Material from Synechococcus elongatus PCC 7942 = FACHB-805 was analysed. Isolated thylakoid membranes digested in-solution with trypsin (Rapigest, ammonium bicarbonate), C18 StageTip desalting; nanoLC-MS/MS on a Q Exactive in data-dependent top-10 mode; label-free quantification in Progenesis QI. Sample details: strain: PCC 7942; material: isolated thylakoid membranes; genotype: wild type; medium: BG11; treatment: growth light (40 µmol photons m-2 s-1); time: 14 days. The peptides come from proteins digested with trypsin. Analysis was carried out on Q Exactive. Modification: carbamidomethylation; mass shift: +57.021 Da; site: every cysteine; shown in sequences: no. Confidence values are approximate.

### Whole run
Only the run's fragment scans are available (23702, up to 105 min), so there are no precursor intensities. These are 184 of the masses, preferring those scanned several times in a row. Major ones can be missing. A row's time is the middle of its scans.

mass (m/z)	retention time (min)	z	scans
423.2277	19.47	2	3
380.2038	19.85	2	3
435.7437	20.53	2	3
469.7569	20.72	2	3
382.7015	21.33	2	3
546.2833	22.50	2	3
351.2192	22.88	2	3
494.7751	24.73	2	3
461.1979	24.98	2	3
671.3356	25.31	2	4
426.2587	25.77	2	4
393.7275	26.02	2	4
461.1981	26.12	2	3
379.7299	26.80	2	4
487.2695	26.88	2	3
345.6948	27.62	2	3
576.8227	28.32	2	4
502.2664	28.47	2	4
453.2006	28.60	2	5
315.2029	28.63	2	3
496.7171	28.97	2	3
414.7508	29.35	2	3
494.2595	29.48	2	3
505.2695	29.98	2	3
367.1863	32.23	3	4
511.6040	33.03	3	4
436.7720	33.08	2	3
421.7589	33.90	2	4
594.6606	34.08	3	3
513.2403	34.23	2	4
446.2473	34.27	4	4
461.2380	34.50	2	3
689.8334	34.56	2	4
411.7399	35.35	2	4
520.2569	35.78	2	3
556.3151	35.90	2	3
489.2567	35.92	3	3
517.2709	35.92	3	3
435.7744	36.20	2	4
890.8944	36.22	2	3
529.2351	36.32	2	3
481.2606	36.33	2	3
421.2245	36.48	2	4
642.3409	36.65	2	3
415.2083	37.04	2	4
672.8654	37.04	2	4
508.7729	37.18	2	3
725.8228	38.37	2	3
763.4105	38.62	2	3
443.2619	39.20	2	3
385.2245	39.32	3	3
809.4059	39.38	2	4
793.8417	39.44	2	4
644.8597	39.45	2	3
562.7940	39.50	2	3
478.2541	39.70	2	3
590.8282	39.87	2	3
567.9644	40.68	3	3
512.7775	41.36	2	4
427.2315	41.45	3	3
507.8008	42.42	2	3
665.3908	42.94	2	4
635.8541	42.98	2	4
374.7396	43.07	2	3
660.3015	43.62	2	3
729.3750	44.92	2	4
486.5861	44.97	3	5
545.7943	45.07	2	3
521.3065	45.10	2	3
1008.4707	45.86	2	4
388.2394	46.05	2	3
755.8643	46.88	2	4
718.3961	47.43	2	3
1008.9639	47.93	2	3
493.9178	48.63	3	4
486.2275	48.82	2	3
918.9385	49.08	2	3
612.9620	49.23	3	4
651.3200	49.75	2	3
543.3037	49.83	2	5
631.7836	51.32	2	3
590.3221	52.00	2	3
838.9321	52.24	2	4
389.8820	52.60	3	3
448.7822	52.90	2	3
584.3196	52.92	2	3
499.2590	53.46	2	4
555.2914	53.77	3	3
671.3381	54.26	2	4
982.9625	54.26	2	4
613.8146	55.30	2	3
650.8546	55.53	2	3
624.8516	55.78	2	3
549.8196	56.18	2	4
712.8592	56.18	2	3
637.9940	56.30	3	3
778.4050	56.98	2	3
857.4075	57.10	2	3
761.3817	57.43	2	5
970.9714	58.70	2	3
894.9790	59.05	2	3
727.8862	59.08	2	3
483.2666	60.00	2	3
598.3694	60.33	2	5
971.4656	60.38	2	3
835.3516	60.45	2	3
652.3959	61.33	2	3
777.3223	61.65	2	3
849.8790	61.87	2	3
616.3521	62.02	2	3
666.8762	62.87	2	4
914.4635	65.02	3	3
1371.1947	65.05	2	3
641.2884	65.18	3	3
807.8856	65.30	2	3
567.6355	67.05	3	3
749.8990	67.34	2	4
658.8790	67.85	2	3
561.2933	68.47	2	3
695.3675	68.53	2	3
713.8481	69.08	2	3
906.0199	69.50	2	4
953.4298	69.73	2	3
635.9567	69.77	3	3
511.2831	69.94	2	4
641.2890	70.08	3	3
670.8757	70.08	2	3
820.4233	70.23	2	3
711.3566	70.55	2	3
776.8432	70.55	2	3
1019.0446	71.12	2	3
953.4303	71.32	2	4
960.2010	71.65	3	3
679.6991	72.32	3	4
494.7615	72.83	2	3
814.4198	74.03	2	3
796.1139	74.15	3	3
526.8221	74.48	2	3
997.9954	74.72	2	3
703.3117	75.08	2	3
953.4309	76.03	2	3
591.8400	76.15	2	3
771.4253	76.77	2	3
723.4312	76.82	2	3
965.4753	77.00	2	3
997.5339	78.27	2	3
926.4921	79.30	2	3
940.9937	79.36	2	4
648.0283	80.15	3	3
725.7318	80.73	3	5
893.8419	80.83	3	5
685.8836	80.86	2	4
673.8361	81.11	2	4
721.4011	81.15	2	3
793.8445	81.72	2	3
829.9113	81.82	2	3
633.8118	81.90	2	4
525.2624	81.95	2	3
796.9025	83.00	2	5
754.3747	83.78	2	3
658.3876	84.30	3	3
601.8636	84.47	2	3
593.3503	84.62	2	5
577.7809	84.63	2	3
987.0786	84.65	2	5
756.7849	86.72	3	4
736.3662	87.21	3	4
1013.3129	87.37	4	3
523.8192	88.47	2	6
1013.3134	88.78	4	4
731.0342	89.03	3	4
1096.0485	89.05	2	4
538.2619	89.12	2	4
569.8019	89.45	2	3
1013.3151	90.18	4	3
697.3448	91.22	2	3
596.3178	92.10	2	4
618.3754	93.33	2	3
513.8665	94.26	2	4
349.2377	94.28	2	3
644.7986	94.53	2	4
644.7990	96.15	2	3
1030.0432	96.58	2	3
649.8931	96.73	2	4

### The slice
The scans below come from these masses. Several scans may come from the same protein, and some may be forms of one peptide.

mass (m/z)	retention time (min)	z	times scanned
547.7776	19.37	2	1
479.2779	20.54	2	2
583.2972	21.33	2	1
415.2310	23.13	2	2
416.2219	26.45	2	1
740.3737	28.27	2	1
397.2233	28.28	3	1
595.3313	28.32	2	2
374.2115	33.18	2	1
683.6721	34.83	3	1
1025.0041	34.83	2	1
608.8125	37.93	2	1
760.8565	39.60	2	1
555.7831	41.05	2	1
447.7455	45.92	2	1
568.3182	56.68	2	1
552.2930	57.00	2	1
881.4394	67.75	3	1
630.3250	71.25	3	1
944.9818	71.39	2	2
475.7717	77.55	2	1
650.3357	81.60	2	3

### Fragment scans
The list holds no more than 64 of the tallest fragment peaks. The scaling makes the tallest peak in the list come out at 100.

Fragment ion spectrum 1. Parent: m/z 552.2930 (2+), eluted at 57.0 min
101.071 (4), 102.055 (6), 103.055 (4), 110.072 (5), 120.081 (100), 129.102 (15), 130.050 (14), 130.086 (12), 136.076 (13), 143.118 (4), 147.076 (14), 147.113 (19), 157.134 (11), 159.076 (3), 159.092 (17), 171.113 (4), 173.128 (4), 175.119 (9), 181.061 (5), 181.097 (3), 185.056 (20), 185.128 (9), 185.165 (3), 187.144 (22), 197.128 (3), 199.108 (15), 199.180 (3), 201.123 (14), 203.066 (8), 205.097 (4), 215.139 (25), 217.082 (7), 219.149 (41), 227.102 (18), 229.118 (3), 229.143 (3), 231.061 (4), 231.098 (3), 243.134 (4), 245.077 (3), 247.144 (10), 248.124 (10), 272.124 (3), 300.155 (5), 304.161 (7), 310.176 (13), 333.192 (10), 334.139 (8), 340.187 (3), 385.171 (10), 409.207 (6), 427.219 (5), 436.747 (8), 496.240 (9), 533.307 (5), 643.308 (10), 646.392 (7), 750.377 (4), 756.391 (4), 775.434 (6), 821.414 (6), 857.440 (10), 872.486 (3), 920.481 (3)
Peak annotations:
| m/z | ion |
|---|---|
| 147.113 | y1 |
| 310.176 | y2 |
| 496.240 | y4 |
| 643.308 | y5 |
| 756.391 | y6 |
| 857.440 | y7 |
| 247.144 | b2 |
| 129.102 | y1-H2O |
| 130.086 | y1-NH3 |
| 219.149 | a2 |
| 334.139 | int(FGE) |
| 102.055 | immonium E |
| 120.081 | immonium F |
| 136.076 | immonium Y |
Sequence: FVTLFGEYK
Estimated probability: 99%

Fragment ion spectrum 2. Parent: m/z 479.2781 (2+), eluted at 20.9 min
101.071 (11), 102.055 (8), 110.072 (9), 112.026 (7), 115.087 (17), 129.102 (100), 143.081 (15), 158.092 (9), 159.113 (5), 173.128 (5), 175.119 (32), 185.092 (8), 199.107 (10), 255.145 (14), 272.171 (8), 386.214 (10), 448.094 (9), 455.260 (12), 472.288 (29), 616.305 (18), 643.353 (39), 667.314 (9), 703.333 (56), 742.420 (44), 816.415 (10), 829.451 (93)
Peak annotations:
| m/z | ion |
|---|---|
| 175.119 | y1 |
| 472.288 | y4 |
| 643.353 | y6 |
| 742.420 | y7 |
| 829.451 | y8 |
| 158.092 | y1-NH3 |
| 455.260 | y4-NH3 |
| 199.107 | b2-NH3 |
| 185.092 | int(PS) |
Sequence: KSVGNPSIR
Estimated probability: 99%

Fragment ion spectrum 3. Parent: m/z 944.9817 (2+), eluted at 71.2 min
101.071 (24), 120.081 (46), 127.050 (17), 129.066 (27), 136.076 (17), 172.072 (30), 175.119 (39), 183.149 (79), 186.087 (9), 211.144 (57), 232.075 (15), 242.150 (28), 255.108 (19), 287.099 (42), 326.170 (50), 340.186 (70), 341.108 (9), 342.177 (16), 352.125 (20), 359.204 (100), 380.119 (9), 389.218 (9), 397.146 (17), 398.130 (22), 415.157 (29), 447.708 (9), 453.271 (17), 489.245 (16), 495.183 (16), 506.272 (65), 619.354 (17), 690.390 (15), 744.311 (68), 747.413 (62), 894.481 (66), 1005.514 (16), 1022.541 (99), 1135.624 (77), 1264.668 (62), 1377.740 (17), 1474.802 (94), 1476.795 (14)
Peak annotations:
| m/z | ion |
|---|---|
| 175.119 | y1 |
| 359.204 | y3 |
| 506.272 | y4 |
| 619.354 | y5 |
| 690.390 | y6 |
| 747.413 | y7 |
| 894.481 | y8 |
| 1022.541 | y9 |
| 1135.624 | y10 |
| 1264.668 | y11 |
| 1377.740 | y12 |
| 1474.802 | y13 |
| 129.066 | b2 |
| 186.087 | b3 |
| 415.157 | b5 |
| 342.177 | y3-NH3 |
| 489.245 | y4-NH3 |
| 1005.514 | y9-NH3 |
| 397.146 | b5-H2O |
| 398.130 | b5-NH3 |
| 495.183 | b6-NH3 |
| 101.071 | a2 |
| 172.072 | int(GN) |
| 183.149 | int(PL-CO) |
| 211.144 | int(PL) |
| 242.150 | int(IQ) |
| 287.099 | int(GND) |
| 326.170 | int(DPL) |
| 340.186 | int(PLE) |
| 389.218 | int(IQF) |
| 453.271 | int(PLEI) |
| 120.081 | immonium F |
Sequence: GAGNDPLEIQFGAIFPSR
Estimated probability: 99%

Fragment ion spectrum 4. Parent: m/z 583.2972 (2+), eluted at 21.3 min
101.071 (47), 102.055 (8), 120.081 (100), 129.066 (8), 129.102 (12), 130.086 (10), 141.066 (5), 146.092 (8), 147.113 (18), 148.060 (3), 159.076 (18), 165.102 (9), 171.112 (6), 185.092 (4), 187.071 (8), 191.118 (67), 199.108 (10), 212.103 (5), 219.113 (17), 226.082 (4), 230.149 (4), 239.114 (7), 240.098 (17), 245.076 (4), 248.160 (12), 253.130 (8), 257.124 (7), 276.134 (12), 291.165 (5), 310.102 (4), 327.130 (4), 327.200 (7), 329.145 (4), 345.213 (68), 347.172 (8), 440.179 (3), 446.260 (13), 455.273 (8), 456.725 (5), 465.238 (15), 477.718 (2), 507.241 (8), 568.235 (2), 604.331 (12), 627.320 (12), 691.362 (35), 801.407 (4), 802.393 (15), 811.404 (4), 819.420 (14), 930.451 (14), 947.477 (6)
Peak annotations:
| m/z | ion |
|---|---|
| 147.113 | y1 |
| 248.160 | y2 |
| 345.213 | y3 |
| 446.260 | y4 |
| 604.331 | y6 |
| 691.362 | y7 |
| 819.420 | y8 |
| 947.477 | y9 |
| 219.113 | b2 |
| 347.172 | b3 |
| 129.102 | y1-H2O |
| 130.086 | y1-NH3 |
| 230.149 | y2-H2O |
| 327.200 | y3-H2O |
| 801.407 | y8-H2O |
| 802.393 | y8-NH3 |
| 930.451 | y9-NH3 |
| 465.238 | y9-H2O²⁺ |
| 191.118 | a2 |
| 141.066 | int(GT-H2O) |
| 159.076 | int(GT) |
| 171.112 | int(TP-CO) |
| 199.108 | int(TP) |
| 257.124 | int(QQ) |
| 276.134 | int(FQ) |
| 101.071 | immonium Q |
| 120.081 | immonium F |
Sequence: AFQQSGTTPTK
Estimated probability: 99%

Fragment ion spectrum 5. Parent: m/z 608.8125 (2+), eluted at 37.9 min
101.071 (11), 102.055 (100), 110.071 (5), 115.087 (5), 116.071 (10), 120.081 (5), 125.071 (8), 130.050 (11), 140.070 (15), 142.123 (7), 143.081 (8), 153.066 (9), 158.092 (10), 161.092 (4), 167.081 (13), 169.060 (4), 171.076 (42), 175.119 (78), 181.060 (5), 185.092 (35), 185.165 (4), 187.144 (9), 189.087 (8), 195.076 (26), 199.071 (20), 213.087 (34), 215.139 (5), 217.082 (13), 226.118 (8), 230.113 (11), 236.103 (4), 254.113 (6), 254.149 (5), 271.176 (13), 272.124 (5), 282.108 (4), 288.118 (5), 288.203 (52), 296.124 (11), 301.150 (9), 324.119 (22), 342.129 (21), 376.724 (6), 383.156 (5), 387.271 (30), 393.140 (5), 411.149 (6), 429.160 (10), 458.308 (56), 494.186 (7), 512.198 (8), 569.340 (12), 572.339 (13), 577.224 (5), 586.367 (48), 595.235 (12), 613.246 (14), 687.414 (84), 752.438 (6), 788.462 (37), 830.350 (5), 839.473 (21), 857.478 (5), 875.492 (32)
Peak annotations:
| m/z | ion |
|---|---|
| 175.119 | y1 |
| 288.203 | y2 |
| 387.271 | y3 |
| 458.308 | y4 |
| 586.367 | y5 |
| 687.414 | y6 |
| 788.462 | y7 |
| 875.492 | y8 |
| 213.087 | b2 |
| 342.129 | b3 |
| 429.160 | b4 |
| 830.350 | b8 |
| 158.092 | y1-NH3 |
| 271.176 | y2-NH3 |
| 569.340 | y5-NH3 |
| 857.478 | y8-H2O |
| 195.076 | b2-H2O |
| 324.119 | b3-H2O |
| 411.149 | b4-H2O |
| 512.198 | b5-H2O |
| 613.246 | b6-H2O |
| 185.092 | a2 |
| 161.092 | int(ST-CO) |
| 171.076 | int(ST-H2O) |
| 189.087 | int(ST) |
| 199.071 | int(ES-H2O) |
| 217.082 | int(ES) |
| 230.113 | int(TQ) |
| 301.150 | int(TQA) |
| 101.071 | immonium Q |
| 102.055 | immonium E |
Sequence: (pyro)-QTESTTQAVIR
Estimated probability: 99%

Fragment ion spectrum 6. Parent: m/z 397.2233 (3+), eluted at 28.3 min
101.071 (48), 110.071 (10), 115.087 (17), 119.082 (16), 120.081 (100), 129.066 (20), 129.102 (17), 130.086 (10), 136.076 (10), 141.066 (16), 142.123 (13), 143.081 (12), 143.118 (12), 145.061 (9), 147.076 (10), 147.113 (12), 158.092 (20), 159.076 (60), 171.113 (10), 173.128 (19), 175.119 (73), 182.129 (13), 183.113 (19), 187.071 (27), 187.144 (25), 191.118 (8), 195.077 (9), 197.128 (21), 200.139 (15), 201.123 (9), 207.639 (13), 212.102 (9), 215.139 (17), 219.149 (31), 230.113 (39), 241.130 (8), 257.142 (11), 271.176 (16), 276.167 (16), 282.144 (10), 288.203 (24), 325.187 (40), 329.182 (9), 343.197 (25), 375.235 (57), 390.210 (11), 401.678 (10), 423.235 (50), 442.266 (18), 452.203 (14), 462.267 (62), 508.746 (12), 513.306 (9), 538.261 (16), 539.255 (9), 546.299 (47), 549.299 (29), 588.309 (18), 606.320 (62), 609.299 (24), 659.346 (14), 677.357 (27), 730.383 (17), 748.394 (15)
Peak annotations:
| m/z | ion |
|---|---|
| 175.119 | y1 |
| 288.203 | y2 |
| 375.235 | y3 |
| 462.267 | y4 |
| 549.299 | y5 |
| 606.320 | y6 |
| 677.357 | y7 |
| 748.394 | y8 |
| 215.139 | b2 |
| 343.197 | b3 |
| 442.266 | b4 |
| 513.306 | b5 |
| 158.092 | y1-NH3 |
| 271.176 | y2-NH3 |
| 588.309 | y6-H2O |
| 659.346 | y7-H2O |
| 730.383 | y8-H2O |
| 197.128 | b2-H2O |
| 325.187 | b3-H2O |
| 187.144 | a2 |
| 115.087 | int(AA-CO) |
| 129.066 | int(AG) |
| 143.081 | int(AA) |
| 143.118 | int(VA-CO) |
| 145.061 | int(GS) |
| 171.113 | int(VA) |
| 173.128 | int(SI-CO) |
| 183.113 | int(SI-H2O) |
| 201.123 | int(SI) |
| 212.102 | int(TQ-H2O) |
| 230.113 | int(TQ) |
| 329.182 | int(TQV) |
| 101.071 | immonium Q |
Sequence: LTQVAAGSSSIR
Estimated probability: 99%

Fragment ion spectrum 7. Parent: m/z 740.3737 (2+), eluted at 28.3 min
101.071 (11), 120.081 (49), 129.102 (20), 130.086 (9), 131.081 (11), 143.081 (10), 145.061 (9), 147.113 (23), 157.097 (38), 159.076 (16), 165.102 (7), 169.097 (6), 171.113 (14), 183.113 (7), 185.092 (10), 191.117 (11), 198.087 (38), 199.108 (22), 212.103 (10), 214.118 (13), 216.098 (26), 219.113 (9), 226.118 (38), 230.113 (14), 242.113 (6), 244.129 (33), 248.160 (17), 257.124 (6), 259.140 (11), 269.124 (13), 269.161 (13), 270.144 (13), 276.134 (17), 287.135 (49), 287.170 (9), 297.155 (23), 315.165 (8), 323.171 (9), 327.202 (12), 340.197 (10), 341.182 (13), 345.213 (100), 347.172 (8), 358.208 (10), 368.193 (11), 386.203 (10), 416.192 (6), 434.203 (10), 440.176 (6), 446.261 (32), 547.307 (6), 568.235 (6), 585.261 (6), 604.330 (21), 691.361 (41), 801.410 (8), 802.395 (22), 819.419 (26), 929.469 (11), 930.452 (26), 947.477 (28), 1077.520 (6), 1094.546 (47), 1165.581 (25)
Compared with scan 4, the neutral mass is about 314.15 Da heavier. The peaks in common include that scan's y1, y2, y3, y4, y6, y7, y8 and y9.
Peak annotations:
| m/z | ion |
|---|---|
| 147.113 | y1 |
| 248.160 | y2 |
| 345.213 | y3 |
| 446.261 | y4 |
| 547.307 | y5 |
| 604.330 | y6 |
| 691.361 | y7 |
| 819.419 | y8 |
| 947.477 | y9 |
| 1094.546 | y10 |
| 1165.581 | y11 |
| 157.097 | b2 |
| 244.129 | b3 |
| 315.165 | b4 |
| 386.203 | b5 |
| 130.086 | y1-NH3 |
| 327.202 | y3-H2O |
| 801.410 | y8-H2O |
| 802.395 | y8-NH3 |
| 929.469 | y9-H2O |
| 930.452 | y9-NH3 |
| 1077.520 | y10-NH3 |
| 226.118 | b3-H2O |
| 297.155 | b4-H2O |
| 368.193 | b5-H2O |
| 129.102 | a2 |
| 287.170 | a4 |
| 358.208 | a5 |
| 131.081 | int(SA-CO) |
| 143.081 | int(AA) |
| 145.061 | int(GS) |
| 159.076 | int(SA) |
| 171.113 | int(TP-CO) |
| 191.117 | int(AF-CO) |
| 198.087 | int(QS-H2O) |
| 199.108 | int(TP) |
| 212.103 | int(SAA-H2O) |
| 216.098 | int(QS) |
| 219.113 | int(AF) |
| 230.113 | int(SAA) |
| 257.124 | int(QQ) |
| 276.134 | int(FQ) |
| 287.135 | int(GSAA) |
| 347.172 | int(AFQ) |
| 101.071 | immonium Q |
| 120.081 | immonium F |
Sequence: VGSAAFQQSGTTPTK
Estimated probability: 99%

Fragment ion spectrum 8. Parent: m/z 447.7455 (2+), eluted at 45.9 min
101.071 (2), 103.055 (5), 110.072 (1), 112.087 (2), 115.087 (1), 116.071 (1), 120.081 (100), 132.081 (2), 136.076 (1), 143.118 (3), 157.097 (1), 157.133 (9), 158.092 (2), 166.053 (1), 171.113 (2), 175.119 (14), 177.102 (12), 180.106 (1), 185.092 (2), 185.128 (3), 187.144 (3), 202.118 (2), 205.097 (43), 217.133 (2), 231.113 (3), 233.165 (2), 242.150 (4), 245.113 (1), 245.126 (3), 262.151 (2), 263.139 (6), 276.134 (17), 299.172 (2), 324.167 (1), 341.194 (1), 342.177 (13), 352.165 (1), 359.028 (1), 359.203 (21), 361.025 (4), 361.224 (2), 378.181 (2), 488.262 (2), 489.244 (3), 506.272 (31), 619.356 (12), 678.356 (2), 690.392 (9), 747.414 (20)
Against scan 3, this peptide measures about 994.47 Da lighter. The peaks in common include that scan's y1, y3, y4, y5, y6 and y7.
Peak annotations:
| m/z | ion |
|---|---|
| 175.119 | y1 |
| 262.151 | y2 |
| 359.203 | y3 |
| 506.272 | y4 |
| 619.356 | y5 |
| 690.392 | y6 |
| 747.414 | y7 |
| 205.097 | b2 |
| 276.134 | b3 |
| 158.092 | y1-NH3 |
| 245.126 | y2-NH3 |
| 341.194 | y3-H2O |
| 342.177 | y3-NH3 |
| 488.262 | y4-H2O |
| 489.244 | y4-NH3 |
| 177.102 | a2 |
| 157.097 | int(PS-CO) |
| 157.133 | int(AI-CO) |
| 185.092 | int(PS) |
| 185.128 | int(AI) |
| 242.150 | int(GAI) |
| 112.087 | immonium R-NH3 |
| 120.081 | immonium F |
Sequence: FGAIFPSR
Estimated probability: 99%

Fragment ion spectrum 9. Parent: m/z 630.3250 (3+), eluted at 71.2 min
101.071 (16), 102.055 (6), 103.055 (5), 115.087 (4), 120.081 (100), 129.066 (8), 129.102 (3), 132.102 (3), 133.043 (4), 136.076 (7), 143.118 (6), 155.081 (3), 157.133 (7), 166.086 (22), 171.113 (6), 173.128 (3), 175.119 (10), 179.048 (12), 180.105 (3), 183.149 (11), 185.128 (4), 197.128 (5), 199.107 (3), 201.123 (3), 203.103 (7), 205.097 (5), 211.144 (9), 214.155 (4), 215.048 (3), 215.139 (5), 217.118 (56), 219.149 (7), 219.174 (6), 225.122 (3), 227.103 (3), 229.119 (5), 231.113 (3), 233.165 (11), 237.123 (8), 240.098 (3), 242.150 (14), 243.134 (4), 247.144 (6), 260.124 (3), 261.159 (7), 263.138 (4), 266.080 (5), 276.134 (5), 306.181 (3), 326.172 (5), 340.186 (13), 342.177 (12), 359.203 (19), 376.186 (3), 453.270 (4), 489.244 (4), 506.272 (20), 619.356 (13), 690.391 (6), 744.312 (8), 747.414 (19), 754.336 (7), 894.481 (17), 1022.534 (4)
Same neutral mass as scan 3, at another charge and at about the same time. Recurring here: that scan's y1, y3, y4, y5, y6, y7, y8 and y9.
Peak annotations:
| m/z | ion |
|---|---|
| 175.119 | y1 |
| 359.203 | y3 |
| 180.105 | y3²⁺ |
| 506.272 | y4 |
| 619.356 | y5 |
| 690.391 | y6 |
| 747.414 | y7 |
| 894.481 | y8 |
| 1022.534 | y9 |
| 129.066 | b2 |
| 754.336 | b8 |
| 342.177 | y3-NH3 |
| 489.244 | y4-NH3 |
| 101.071 | a2 |
| 157.133 | int(AI-CO) |
| 183.149 | int(PL-CO) |
| 185.128 | int(AI) |
| 205.097 | int(FG) |
| 211.144 | int(PL) |
| 214.155 | int(IQ-CO) |
| 215.139 | int(LE-CO) |
| 225.122 | int(LE-H2O) |
| 233.165 | int(IF-CO) |
| 242.150 | int(IQ) |
| 243.134 | int(LE) |
| 261.159 | int(IF) |
| 276.134 | int(QF) |
| 326.172 | int(DPL) |
| 340.186 | int(PLE) |
| 453.270 | int(PLEI) |
| 102.055 | immonium E |
| 120.081 | immonium F |
Sequence: GAGNDPLEIQFGAIFPSR
Estimated probability: 99%

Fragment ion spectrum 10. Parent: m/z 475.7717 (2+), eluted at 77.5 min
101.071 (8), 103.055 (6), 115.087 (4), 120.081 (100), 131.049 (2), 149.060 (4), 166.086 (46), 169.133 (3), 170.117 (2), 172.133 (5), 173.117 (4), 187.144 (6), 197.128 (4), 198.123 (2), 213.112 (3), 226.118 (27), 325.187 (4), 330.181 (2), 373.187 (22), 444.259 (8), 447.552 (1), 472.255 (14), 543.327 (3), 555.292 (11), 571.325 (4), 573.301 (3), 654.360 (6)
Peak annotations:
| m/z | ion |
|---|---|
| 166.086 | y1 |
| 197.128 | b2 |
| 325.187 | b3 |
| 472.255 | b4 |
| 571.325 | b5 |
| 654.360 | b6-H2O |
| 169.133 | a2 |
| 444.259 | a4 |
| 543.327 | a5 |
| 198.123 | int(PQ-CO) |
| 226.118 | int(PQ) |
| 373.187 | int(PQF) |
| 573.301 | int(PQFVT) |
| 101.071 | immonium Q |
| 120.081 | immonium F |
Sequence: VPQFVTLF
Estimated probability: 99%

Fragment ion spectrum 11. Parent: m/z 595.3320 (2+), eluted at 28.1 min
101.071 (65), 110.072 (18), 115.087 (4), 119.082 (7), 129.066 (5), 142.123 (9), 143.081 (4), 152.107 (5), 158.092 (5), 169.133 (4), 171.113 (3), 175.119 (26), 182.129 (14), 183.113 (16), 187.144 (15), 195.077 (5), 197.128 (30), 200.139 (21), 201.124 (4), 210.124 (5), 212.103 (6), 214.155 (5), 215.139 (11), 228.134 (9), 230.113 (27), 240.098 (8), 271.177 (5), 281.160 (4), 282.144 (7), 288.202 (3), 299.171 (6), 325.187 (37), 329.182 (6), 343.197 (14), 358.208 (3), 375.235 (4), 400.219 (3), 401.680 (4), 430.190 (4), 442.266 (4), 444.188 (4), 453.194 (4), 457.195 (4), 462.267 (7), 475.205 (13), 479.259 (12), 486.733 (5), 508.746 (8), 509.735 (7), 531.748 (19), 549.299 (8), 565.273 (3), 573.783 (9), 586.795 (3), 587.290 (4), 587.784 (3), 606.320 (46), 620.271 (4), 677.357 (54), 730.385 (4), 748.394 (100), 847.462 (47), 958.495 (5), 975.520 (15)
Same neutral mass as scan 6, in a different charge state and at about the same time. The peaks in common include scan 6's y1, y2, y3, y4, y5, y6, y7 and y8.
Peak annotations:
| m/z | ion |
|---|---|
| 175.119 | y1 |
| 288.202 | y2 |
| 375.235 | y3 |
| 462.267 | y4 |
| 549.299 | y5 |
| 606.320 | y6 |
| 677.357 | y7 |
| 748.394 | y8 |
| 847.462 | y9 |
| 975.520 | y10 |
| 215.139 | b2 |
| 343.197 | b3 |
| 442.266 | b4 |
| 158.092 | y1-NH3 |
| 271.177 | y2-NH3 |
| 358.208 | y3-NH3 |
| 730.385 | y8-H2O |
| 958.495 | y10-NH3 |
| 479.259 | y10-H2O²⁺ |
| 197.128 | b2-H2O |
| 325.187 | b3-H2O |
| 187.144 | a2 |
| 115.087 | int(AA-CO) |
| 129.066 | int(AG) |
| 143.081 | int(AA) |
| 171.113 | int(VA) |
| 183.113 | int(SI-H2O) |
| 200.139 | int(QV-CO) |
| 201.124 | int(SI) |
| 212.103 | int(TQ-H2O) |
| 228.134 | int(QV) |
| 230.113 | int(TQ) |
| 299.171 | int(QVA) |
| 329.182 | int(TQV) |
| 400.219 | int(TQVA) |
| 101.071 | immonium Q |
Sequence: LTQVAAGSSSIR
Estimated probability: 99%

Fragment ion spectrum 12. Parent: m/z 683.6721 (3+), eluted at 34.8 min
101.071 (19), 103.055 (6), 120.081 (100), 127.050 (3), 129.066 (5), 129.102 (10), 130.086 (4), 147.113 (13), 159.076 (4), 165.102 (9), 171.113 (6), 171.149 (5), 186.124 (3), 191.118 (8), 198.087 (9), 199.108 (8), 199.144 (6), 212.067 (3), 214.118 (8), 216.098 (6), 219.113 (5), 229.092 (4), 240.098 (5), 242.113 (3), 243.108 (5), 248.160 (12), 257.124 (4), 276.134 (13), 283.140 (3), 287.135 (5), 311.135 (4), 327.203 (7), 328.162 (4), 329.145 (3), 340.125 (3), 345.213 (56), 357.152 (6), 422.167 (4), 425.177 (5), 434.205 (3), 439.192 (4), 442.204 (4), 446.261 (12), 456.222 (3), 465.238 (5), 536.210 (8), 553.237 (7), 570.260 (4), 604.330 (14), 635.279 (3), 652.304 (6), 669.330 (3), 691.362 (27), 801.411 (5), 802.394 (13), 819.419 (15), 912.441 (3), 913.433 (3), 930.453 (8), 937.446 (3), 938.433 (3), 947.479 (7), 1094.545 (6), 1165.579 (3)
Against scan 7, the neutral mass is about 569.26 Da heavier. Recurring here: scan 7's y3, y4, y6, y7, y8, y9, y10 and y11.
Peak annotations:
| m/z | ion |
|---|---|
| 147.113 | y1 |
| 248.160 | y2 |
| 345.213 | y3 |
| 446.261 | y4 |
| 604.330 | y6 |
| 691.362 | y7 |
| 819.419 | y8 |
| 947.479 | y9 |
| 1094.545 | y10 |
| 1165.579 | y11 |
| 214.118 | b3 |
| 328.162 | b4 |
| 442.204 | b5 |
| 570.260 | b6 |
| 669.330 | b7 |
| 129.102 | y1-H2O |
| 130.086 | y1-NH3 |
| 327.203 | y3-H2O |
| 801.411 | y8-H2O |
| 802.394 | y8-NH3 |
| 930.453 | y9-NH3 |
| 465.238 | y9-H2O²⁺ |
| 311.135 | b4-NH3 |
| 425.177 | b5-NH3 |
| 553.237 | b6-NH3 |
| 652.304 | b7-NH3 |
| 937.446 | b11-H2O |
| 938.433 | b11-NH3 |
| 186.124 | a3 |
| 159.076 | int(SA) |
| 171.113 | int(TP-CO) |
| 191.118 | int(AF-CO) |
| 198.087 | int(QS-H2O) |
| 199.108 | int(TP) |
| 216.098 | int(QS) |
| 219.113 | int(AF) |
| 229.092 | int(NN) |
| 243.108 | int(NQ) |
| 257.124 | int(QQ) |
| 276.134 | int(FQ) |
| 287.135 | int(GSAA) |
| 357.152 | int(NNQ) |
| 456.222 | int(VNNQ) |
| 101.071 | immonium Q |
| 120.081 | immonium F |
Sequence: GGVNNQVGSAAFQQSGTTPTK
Estimated probability: 99%

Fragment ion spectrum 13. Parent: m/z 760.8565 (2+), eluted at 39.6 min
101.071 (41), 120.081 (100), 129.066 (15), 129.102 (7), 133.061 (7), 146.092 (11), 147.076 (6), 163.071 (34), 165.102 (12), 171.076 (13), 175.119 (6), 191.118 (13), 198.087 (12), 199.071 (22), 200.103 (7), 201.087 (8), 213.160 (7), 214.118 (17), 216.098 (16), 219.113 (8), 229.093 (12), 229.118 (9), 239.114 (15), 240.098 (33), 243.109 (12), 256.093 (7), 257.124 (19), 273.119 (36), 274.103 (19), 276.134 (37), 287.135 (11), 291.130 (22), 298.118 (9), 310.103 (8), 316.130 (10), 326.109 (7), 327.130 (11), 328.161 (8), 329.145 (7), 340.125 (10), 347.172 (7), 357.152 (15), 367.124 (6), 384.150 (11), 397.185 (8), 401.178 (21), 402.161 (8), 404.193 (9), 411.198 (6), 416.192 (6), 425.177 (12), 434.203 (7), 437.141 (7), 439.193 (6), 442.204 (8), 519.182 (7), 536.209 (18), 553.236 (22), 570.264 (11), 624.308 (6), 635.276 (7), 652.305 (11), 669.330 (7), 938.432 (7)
Relative to scan 12, this peptide measures about 528.30 Da lighter. The peaks in common include that scan's b3, b4, b5, b6 and b7. Shifted by that mass: that scan's y7 to 163.071 (y2 here), y8 to 291.130 (y3 here).
Peak annotations:
| m/z | ion |
|---|---|
| 163.071 | y2 |
| 291.130 | y3 |
| 214.118 | b3 |
| 328.161 | b4 |
| 442.204 | b5 |
| 570.264 | b6 |
| 669.330 | b7 |
| 273.119 | y3-H2O |
| 274.103 | y3-NH3 |
| 401.178 | y4-H2O |
| 402.161 | y4-NH3 |
| 425.177 | b5-NH3 |
| 553.236 | b6-NH3 |
| 652.305 | b7-NH3 |
| 938.432 | b11-NH3 |
| 198.087 | int(GSA-H2O) |
| 216.098 | int(GSA) |
| 287.135 | int(GSAA) |
| 347.172 | int(AFQ) |
| 357.152 | int(NNQ) |
| 404.193 | int(FQQ) |
| 101.071 | immonium Q |
| 120.081 | immonium F |
Sequence: GGVNNQVGSAAFQQSG
Estimated probability: 90%

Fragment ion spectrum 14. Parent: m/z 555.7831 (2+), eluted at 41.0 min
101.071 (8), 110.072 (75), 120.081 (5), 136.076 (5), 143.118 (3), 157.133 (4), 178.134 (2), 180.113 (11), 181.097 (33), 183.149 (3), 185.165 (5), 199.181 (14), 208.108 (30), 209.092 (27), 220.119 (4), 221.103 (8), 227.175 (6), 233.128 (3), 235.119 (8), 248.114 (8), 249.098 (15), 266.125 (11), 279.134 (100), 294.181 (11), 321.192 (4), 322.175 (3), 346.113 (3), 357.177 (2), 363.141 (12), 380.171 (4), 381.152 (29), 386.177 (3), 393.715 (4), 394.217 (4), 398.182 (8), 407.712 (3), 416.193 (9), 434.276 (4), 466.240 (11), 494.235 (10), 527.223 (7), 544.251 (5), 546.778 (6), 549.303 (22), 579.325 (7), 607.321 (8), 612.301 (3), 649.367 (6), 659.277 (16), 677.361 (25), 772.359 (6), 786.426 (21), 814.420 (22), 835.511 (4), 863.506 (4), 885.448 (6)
Peak annotations:
| m/z | ion |
|---|---|
| 279.134 | y2 |
| 416.193 | y3 |
| 544.251 | y4 |
| 659.277 | y5 |
| 772.359 | y6 |
| 885.448 | y7 |
| 398.182 | y3-H2O |
| 527.223 | y4-NH3 |
| 208.108 | b2-H2O |
| 209.092 | b2-NH3 |
| 321.192 | b3-H2O |
| 322.175 | b3-NH3 |
| 434.276 | b4-H2O |
| 549.303 | b5-H2O |
| 677.361 | b6-H2O |
| 814.420 | b7-H2O |
| 407.712 | b7-H2O²⁺ |
| 101.071 | a1 |
| 546.778 | precursor-H2O²⁺ |
| 199.181 | int(LL-CO) |
| 227.175 | int(LL) |
| 235.119 | int(HP) |
| 266.125 | int(QH) |
| 357.177 | int(LDQ) |
| 381.152 | int(DQH) |
| 494.235 | int(LDQH) |
| 110.072 | immonium H |
| 136.076 | immonium Y |
Sequence: QPLLDQHPY
Estimated probability: 99%

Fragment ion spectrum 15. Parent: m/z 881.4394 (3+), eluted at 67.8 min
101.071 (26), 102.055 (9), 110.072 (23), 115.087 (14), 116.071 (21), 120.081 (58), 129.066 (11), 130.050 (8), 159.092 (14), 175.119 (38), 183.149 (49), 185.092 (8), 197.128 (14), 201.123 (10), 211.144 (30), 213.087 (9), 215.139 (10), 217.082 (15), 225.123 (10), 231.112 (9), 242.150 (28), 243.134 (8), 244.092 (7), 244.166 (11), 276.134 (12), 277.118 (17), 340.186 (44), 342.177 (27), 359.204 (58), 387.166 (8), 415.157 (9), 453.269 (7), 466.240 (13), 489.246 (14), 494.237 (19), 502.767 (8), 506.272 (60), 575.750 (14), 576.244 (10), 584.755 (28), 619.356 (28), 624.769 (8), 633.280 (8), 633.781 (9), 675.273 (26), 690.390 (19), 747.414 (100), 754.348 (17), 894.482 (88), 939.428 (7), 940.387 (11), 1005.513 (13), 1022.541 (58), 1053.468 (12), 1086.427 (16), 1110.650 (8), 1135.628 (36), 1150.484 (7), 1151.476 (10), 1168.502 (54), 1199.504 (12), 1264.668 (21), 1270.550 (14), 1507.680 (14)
Against scan 9, this peptide measures about 753.34 Da heavier. Recurring here: scan 9's y1, y3, y4, y5, y6, y7, y8 and y9. Shifted by that mass: scan 9's b8 to 1507.680 (b14 here).
Peak annotations:
| m/z | ion |
|---|---|
| 175.119 | y1 |
| 359.204 | y3 |
| 506.272 | y4 |
| 619.356 | y5 |
| 690.390 | y6 |
| 747.414 | y7 |
| 894.482 | y8 |
| 1022.541 | y9 |
| 1135.628 | y10 |
| 1264.668 | y11 |
| 494.237 | b4 |
| 754.348 | b6 |
| 939.428 | b9 |
| 1053.468 | b10 |
| 1168.502 | b11 |
| 584.755 | b11²⁺ |
| 633.280 | b12²⁺ |
| 1507.680 | b14 |
| 342.177 | y3-NH3 |
| 489.246 | y4-NH3 |
| 1005.513 | y9-NH3 |
| 502.767 | y9-H2O²⁺ |
| 1150.484 | b11-H2O |
| 1151.476 | b11-NH3 |
| 575.750 | b11-H2O²⁺ |
| 576.244 | b11-NH3²⁺ |
| 624.769 | b12-NH3²⁺ |
| 201.123 | a2 |
| 466.240 | a4 |
| 129.066 | int(GA) |
| 183.149 | int(PL-CO) |
| 185.092 | int(PS) |
| 211.144 | int(PL) |
| 213.087 | int(DP) |
| 215.139 | int(LE-CO) |
| 225.123 | int(LE-H2O) |
| 242.150 | int(IQ) |
| 243.134 | int(LE) |
| 244.092 | int(DQ) |
| 276.134 | int(QF) |
| 340.186 | int(PLE) |
| 453.269 | int(PLEI) |
| 101.071 | immonium Q |
| 102.055 | immonium E |
| 110.072 | immonium H |
| 120.081 | immonium F |
| 633.781 | b12²⁺ 13C |
Sequence: LDQHPYGAGNDPLEIQFGAIFPSR
Estimated probability: 98%

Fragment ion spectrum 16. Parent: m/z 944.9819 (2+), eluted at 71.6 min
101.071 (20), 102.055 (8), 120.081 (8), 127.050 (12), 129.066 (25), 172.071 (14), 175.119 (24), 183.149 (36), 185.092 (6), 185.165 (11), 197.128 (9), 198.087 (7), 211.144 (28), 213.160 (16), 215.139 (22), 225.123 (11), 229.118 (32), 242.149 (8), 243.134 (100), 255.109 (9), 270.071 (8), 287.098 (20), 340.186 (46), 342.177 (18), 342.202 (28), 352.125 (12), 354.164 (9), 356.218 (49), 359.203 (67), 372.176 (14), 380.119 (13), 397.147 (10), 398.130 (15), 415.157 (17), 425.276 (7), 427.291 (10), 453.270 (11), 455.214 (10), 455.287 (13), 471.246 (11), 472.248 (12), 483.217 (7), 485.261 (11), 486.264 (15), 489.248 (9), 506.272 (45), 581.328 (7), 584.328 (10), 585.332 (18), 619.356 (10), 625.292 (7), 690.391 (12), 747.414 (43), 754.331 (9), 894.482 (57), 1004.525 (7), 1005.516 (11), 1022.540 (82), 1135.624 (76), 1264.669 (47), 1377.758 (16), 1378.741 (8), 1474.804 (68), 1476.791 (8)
Same precursor as scan 3 and at about the same time. Shared peaks include that scan's y6, y7, y8, y9, y10, y11, y12 and y13.
Peak annotations:
| m/z | ion |
|---|---|
| 175.119 | y1 |
| 359.203 | y3 |
| 506.272 | y4 |
| 619.356 | y5 |
| 690.391 | y6 |
| 747.414 | y7 |
| 894.482 | y8 |
| 1022.540 | y9 |
| 1135.624 | y10 |
| 1264.669 | y11 |
| 1377.758 | y12 |
| 1474.804 | y13 |
| 129.066 | b2 |
| 415.157 | b5 |
| 625.292 | b7 |
| 754.331 | b8 |
| 342.177 | y3-NH3 |
| 489.248 | y4-NH3 |
| 1004.525 | y9-H2O |
| 1005.516 | y9-NH3 |
| 397.147 | b5-H2O |
| 398.130 | b5-NH3 |
| 101.071 | a2 |
| 172.071 | int(GN) |
| 183.149 | int(PL-CO) |
| 185.092 | int(PS) |
| 211.144 | int(PL) |
| 215.139 | int(LE-CO) |
| 225.123 | int(LE-H2O) |
| 242.149 | int(IQ) |
| 243.134 | int(LE) |
| 287.098 | int(GND) |
| 340.186 | int(PLE) |
| 356.218 | int(LEI) |
| 453.270 | int(PLEI) |
| 455.214 | int(DPLE) |
| 581.328 | int(PLEIQ) |
| 102.055 | immonium E |
| 120.081 | immonium F |
Sequence: GAGNDPLEIQFGAIFPSR
Estimated probability: 99%

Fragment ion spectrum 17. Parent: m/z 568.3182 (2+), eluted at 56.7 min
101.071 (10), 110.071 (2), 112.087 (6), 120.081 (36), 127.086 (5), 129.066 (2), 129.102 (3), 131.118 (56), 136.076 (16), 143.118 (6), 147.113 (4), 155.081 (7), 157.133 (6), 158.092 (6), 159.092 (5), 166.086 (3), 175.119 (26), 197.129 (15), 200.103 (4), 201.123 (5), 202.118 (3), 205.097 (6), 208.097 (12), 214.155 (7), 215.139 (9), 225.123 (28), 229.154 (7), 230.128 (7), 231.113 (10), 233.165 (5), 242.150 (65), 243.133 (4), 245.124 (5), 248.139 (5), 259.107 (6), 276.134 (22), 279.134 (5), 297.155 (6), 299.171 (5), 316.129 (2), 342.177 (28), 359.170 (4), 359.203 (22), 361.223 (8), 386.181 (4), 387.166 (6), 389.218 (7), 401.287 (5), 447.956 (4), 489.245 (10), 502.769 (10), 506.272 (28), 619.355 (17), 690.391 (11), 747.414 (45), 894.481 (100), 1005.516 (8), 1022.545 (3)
Against scan 8, the neutral mass is about 241.15 Da heavier. The peaks in common include scan 8's y1, y3, y4, y5, y6 and y7.
Peak annotations:
| m/z | ion |
|---|---|
| 175.119 | y1 |
| 359.203 | y3 |
| 506.272 | y4 |
| 619.355 | y5 |
| 690.391 | y6 |
| 747.414 | y7 |
| 894.481 | y8 |
| 1022.545 | y9 |
| 242.150 | b2 |
| 389.218 | b3 |
| 158.092 | y1-NH3 |
| 245.124 | y2-NH3 |
| 342.177 | y3-NH3 |
| 489.245 | y4-NH3 |
| 1005.516 | y9-NH3 |
| 502.769 | y9-H2O²⁺ |
| 225.123 | b2-NH3 |
| 214.155 | a2 |
| 361.223 | a3 |
| 129.066 | int(GA) |
| 205.097 | int(FG) |
| 248.139 | int(QF-CO) |
| 276.134 | int(QF) |
| 101.071 | immonium Q |
| 112.087 | immonium R-NH3 |
| 120.081 | immonium F |
Sequence: IQFGAIFPSR
Estimated probability: 99%

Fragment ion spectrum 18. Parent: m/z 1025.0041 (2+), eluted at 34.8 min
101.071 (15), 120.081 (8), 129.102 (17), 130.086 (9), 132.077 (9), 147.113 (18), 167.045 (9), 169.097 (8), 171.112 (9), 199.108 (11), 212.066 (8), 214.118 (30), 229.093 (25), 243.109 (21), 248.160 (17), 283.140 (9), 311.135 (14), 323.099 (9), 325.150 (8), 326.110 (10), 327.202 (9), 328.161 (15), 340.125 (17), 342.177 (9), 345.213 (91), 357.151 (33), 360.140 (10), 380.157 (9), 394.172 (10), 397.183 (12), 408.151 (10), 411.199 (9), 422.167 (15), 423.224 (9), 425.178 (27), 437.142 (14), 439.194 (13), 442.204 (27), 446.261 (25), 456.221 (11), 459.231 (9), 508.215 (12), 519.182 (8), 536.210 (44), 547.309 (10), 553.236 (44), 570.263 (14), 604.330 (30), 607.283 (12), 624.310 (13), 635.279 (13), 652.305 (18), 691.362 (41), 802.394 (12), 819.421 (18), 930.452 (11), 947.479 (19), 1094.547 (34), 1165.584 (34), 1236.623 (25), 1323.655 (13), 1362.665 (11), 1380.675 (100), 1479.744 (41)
Same neutral mass as scan 12, in a different charge state and at about the same time. Recurring here: scan 12's y3, y4, y6, y7, y8, y9, y10 and y11.
Peak annotations:
| m/z | ion |
|---|---|
| 147.113 | y1 |
| 248.160 | y2 |
| 345.213 | y3 |
| 446.261 | y4 |
| 547.309 | y5 |
| 604.330 | y6 |
| 691.362 | y7 |
| 819.421 | y8 |
| 947.479 | y9 |
| 1094.547 | y10 |
| 1165.584 | y11 |
| 1236.623 | y12 |
| 1323.655 | y13 |
| 1380.675 | y14 |
| 1479.744 | y15 |
| 214.118 | b3 |
| 328.161 | b4 |
| 442.204 | b5 |
| 570.263 | b6 |
| 129.102 | y1-H2O |
| 130.086 | y1-NH3 |
| 327.202 | y3-H2O |
| 802.394 | y8-NH3 |
| 930.452 | y9-NH3 |
| 1362.665 | y14-H2O |
| 311.135 | b4-NH3 |
| 425.178 | b5-NH3 |
| 553.236 | b6-NH3 |
| 652.305 | b7-NH3 |
| 171.112 | int(TP-CO) |
| 199.108 | int(TP) |
| 229.093 | int(NN) |
| 243.109 | int(NQ) |
| 342.177 | int(NQV) |
| 357.151 | int(NNQ) |
| 456.221 | int(VNNQ) |
| 101.071 | immonium Q |
| 120.081 | immonium F |
Sequence: GGVNNQVGSAAFQQSGTTPTK
Estimated probability: 99%

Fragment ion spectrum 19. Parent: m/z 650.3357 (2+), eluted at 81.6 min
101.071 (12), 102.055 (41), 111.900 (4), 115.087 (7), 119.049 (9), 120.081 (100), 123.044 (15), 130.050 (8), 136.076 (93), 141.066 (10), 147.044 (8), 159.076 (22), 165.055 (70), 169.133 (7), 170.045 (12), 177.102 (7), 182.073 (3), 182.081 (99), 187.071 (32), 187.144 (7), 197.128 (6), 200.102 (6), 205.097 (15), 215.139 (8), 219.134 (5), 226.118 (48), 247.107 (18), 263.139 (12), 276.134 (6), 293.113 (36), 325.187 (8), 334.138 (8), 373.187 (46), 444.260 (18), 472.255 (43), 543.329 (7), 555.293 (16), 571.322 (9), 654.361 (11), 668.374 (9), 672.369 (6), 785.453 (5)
Relative to scan 10, the neutral mass is about 349.13 Da heavier. The peaks in common include scan 10's b2, b3, b4 and b5.
Peak annotations:
| m/z | ion |
|---|---|
| 182.081 | y1 |
| 197.128 | b2 |
| 325.187 | b3 |
| 472.255 | b4 |
| 571.322 | b5 |
| 672.369 | b6 |
| 785.453 | b7 |
| 293.113 | y2-H2O |
| 654.361 | b6-H2O |
| 169.133 | a2 |
| 444.260 | a4 |
| 543.329 | a5 |
| 159.076 | int(GE-CO) |
| 177.102 | int(FG-CO) |
| 187.071 | int(GE) |
| 187.144 | int(TL-CO) |
| 205.097 | int(FG) |
| 215.139 | int(TL) |
| 226.118 | int(PQ) |
| 276.134 | int(QF) |
| 334.138 | int(FGE) |
| 373.187 | int(PQF) |
| 101.071 | immonium Q |
| 102.055 | immonium E |
| 120.081 | immonium F |
| 136.076 | immonium Y |
Sequence: VPQFVTLFGEY
Estimated probability: 99%

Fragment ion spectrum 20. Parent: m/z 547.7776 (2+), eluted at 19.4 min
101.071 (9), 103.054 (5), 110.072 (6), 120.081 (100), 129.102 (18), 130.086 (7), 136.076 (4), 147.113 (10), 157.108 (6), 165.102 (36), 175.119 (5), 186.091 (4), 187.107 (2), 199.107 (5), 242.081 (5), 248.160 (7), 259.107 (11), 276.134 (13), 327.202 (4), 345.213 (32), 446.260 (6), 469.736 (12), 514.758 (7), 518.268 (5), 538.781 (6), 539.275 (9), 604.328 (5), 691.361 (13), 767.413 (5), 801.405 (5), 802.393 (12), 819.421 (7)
Compared with scan 4, the neutral mass is about 71.04 Da lighter. Recurring here: that scan's y1, y2, y3, y4, y6, y7 and y8. Shifted by that mass: scan 4's b3 to 276.134 (b2 here).
Peak annotations:
| m/z | ion |
|---|---|
| 147.113 | y1 |
| 248.160 | y2 |
| 345.213 | y3 |
| 446.260 | y4 |
| 604.328 | y6 |
| 691.361 | y7 |
| 819.421 | y8 |
| 276.134 | b2 |
| 129.102 | y1-H2O |
| 130.086 | y1-NH3 |
| 327.202 | y3-H2O |
| 801.405 | y8-H2O |
| 802.393 | y8-NH3 |
| 259.107 | b2-NH3 |
| 199.107 | int(TP) |
| 101.071 | immonium Q |
| 120.081 | immonium F |
Sequence: FQQSGTTPTK
Estimated probability: 99%

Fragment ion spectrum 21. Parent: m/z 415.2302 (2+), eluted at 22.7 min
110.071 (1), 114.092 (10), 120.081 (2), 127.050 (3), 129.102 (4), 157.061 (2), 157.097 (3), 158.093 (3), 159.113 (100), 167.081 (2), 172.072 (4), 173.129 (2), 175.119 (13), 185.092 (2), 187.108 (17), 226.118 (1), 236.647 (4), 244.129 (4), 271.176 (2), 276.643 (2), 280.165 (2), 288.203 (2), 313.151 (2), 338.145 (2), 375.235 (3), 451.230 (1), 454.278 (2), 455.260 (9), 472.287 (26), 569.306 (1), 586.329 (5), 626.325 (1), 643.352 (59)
Relative to scan 2, this peptide measures about 128.10 Da lighter. The peaks in common include scan 2's y1, y4 and y6.
Peak annotations:
| m/z | ion |
|---|---|
| 175.119 | y1 |
| 288.203 | y2 |
| 375.235 | y3 |
| 472.287 | y4 |
| 236.647 | y4²⁺ |
| 586.329 | y5 |
| 643.352 | y6 |
| 187.108 | b2 |
| 244.129 | b3 |
| 158.093 | y1-NH3 |
| 271.176 | y2-NH3 |
| 454.278 | y4-H2O |
| 455.260 | y4-NH3 |
| 569.306 | y5-NH3 |
| 626.325 | y6-NH3 |
| 226.118 | b3-H2O |
| 159.113 | a2 |
| 129.102 | int(VG-CO) |
| 157.097 | int(VG) |
| 167.081 | int(PS-H2O) |
| 172.072 | int(GN) |
| 185.092 | int(PS) |
Sequence: SVGNPSIR
Estimated probability: 99%

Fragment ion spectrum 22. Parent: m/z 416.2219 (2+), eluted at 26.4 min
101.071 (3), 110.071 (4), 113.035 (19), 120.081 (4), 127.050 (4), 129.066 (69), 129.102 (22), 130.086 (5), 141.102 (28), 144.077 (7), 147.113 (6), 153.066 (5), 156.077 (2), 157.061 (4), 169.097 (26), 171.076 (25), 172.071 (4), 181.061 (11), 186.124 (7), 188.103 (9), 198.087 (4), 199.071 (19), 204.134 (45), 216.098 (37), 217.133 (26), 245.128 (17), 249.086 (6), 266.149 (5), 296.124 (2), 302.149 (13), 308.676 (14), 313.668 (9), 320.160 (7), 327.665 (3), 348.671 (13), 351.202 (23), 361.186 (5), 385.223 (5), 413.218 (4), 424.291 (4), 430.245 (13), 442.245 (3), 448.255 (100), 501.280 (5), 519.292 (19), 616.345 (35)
Peak annotations:
| m/z | ion |
|---|---|
| 147.113 | y1 |
| 204.134 | y2 |
| 351.202 | y3 |
| 448.255 | y4 |
| 519.292 | y5 |
| 616.345 | y6 |
| 308.676 | y6²⁺ |
| 216.098 | b2 |
| 129.102 | y1-H2O |
| 130.086 | y1-NH3 |
| 186.124 | y2-H2O |
| 430.245 | y4-H2O |
| 198.087 | b2-H2O |
| 199.071 | b2-NH3 |
| 296.124 | b3-NH3 |
| 188.103 | a2 |
| 141.102 | int(PA-CO) |
| 169.097 | int(PA) |
| 217.133 | int(PF-CO) |
| 245.128 | int(PF) |
| 266.149 | int(PAP) |
| 302.149 | int(PFG) |
| 413.218 | int(PAPF) |
| 120.081 | immonium F |
Sequence: TNPAPFGK
Estimated probability: 99%

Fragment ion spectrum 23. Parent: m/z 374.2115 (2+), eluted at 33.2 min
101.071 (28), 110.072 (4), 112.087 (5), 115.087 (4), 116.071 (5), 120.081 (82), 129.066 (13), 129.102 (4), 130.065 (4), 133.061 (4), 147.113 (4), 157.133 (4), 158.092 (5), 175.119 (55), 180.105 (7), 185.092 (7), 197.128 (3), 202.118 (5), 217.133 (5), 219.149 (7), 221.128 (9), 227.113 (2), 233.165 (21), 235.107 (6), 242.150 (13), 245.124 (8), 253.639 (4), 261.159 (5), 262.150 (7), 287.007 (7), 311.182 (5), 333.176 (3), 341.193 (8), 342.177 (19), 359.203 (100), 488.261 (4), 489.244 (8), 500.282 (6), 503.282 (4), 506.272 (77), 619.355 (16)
Compared with scan 8, the neutral mass is about 147.07 Da lighter. Recurring here: scan 8's y1, y2, y3, y4 and y5. Shifted by that mass: that scan's b3 to 129.066 (b2 here).
Peak annotations:
| m/z | ion |
|---|---|
| 175.119 | y1 |
| 262.150 | y2 |
| 359.203 | y3 |
| 506.272 | y4 |
| 253.639 | y4²⁺ |
| 619.355 | y5 |
| 129.066 | b2 |
| 242.150 | b3 |
| 158.092 | y1-NH3 |
| 245.124 | y2-NH3 |
| 341.193 | y3-H2O |
| 342.177 | y3-NH3 |
| 488.261 | y4-H2O |
| 489.244 | y4-NH3 |
| 101.071 | a2 |
| 185.092 | int(PS) |
| 233.165 | int(IF-CO) |
| 261.159 | int(IF) |
| 112.087 | immonium R-NH3 |
| 120.081 | immonium F |
Sequence: GAIFPSR
Estimated probability: 99%

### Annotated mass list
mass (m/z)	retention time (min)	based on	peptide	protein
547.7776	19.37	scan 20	FQQSGTTPTK	apcE
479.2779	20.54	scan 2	KSVGNPSIR	apcE
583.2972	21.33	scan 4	AFQQSGTTPTK	apcE
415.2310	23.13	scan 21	SVGNPSIR	apcE
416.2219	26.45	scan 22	TNPAPFGK	apcE
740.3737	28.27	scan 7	VGSAAFQQSGTTPTK	apcE
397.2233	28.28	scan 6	LTQVAAGSSSIR	apcE
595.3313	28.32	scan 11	LTQVAAGSSSIR	apcE
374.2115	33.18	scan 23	GAIFPSR	apcE
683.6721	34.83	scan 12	GGVNNQVGSAAFQQSGTTPTK	apcE
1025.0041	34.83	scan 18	GGVNNQVGSAAFQQSGTTPTK	apcE
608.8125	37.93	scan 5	(pyro)-QTESTTQAVIR	apcE
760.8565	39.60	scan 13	GGVNNQVGSAAFQQSG	apcE
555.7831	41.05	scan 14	QPLLDQHPY	apcE
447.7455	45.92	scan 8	FGAIFPSR	apcE
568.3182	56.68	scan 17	IQFGAIFPSR	apcE
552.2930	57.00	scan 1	FVTLFGEYK	apcE
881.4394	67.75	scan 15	LDQHPYGAGNDPLEIQFGAIFPSR	apcE
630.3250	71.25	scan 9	GAGNDPLEIQFGAIFPSR	apcE
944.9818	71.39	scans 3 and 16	GAGNDPLEIQFGAIFPSR	apcE
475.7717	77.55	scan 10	VPQFVTLF	apcE
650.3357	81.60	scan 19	VPQFVTLFGEY	apcE

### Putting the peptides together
- Scans 1, 2, 3, 4, 5, 6, 7, 8, 9, 10, 11, 12, 13, 14, 15, 16, 17, 18, 19, 20, 21, 22 and 23: 19 peptides of Phycobiliprotein ApcE (apcE, P28035). These scans cover residues 433-471, 477-484, 494-514, 518-529 and 531-550 of its 705 residues.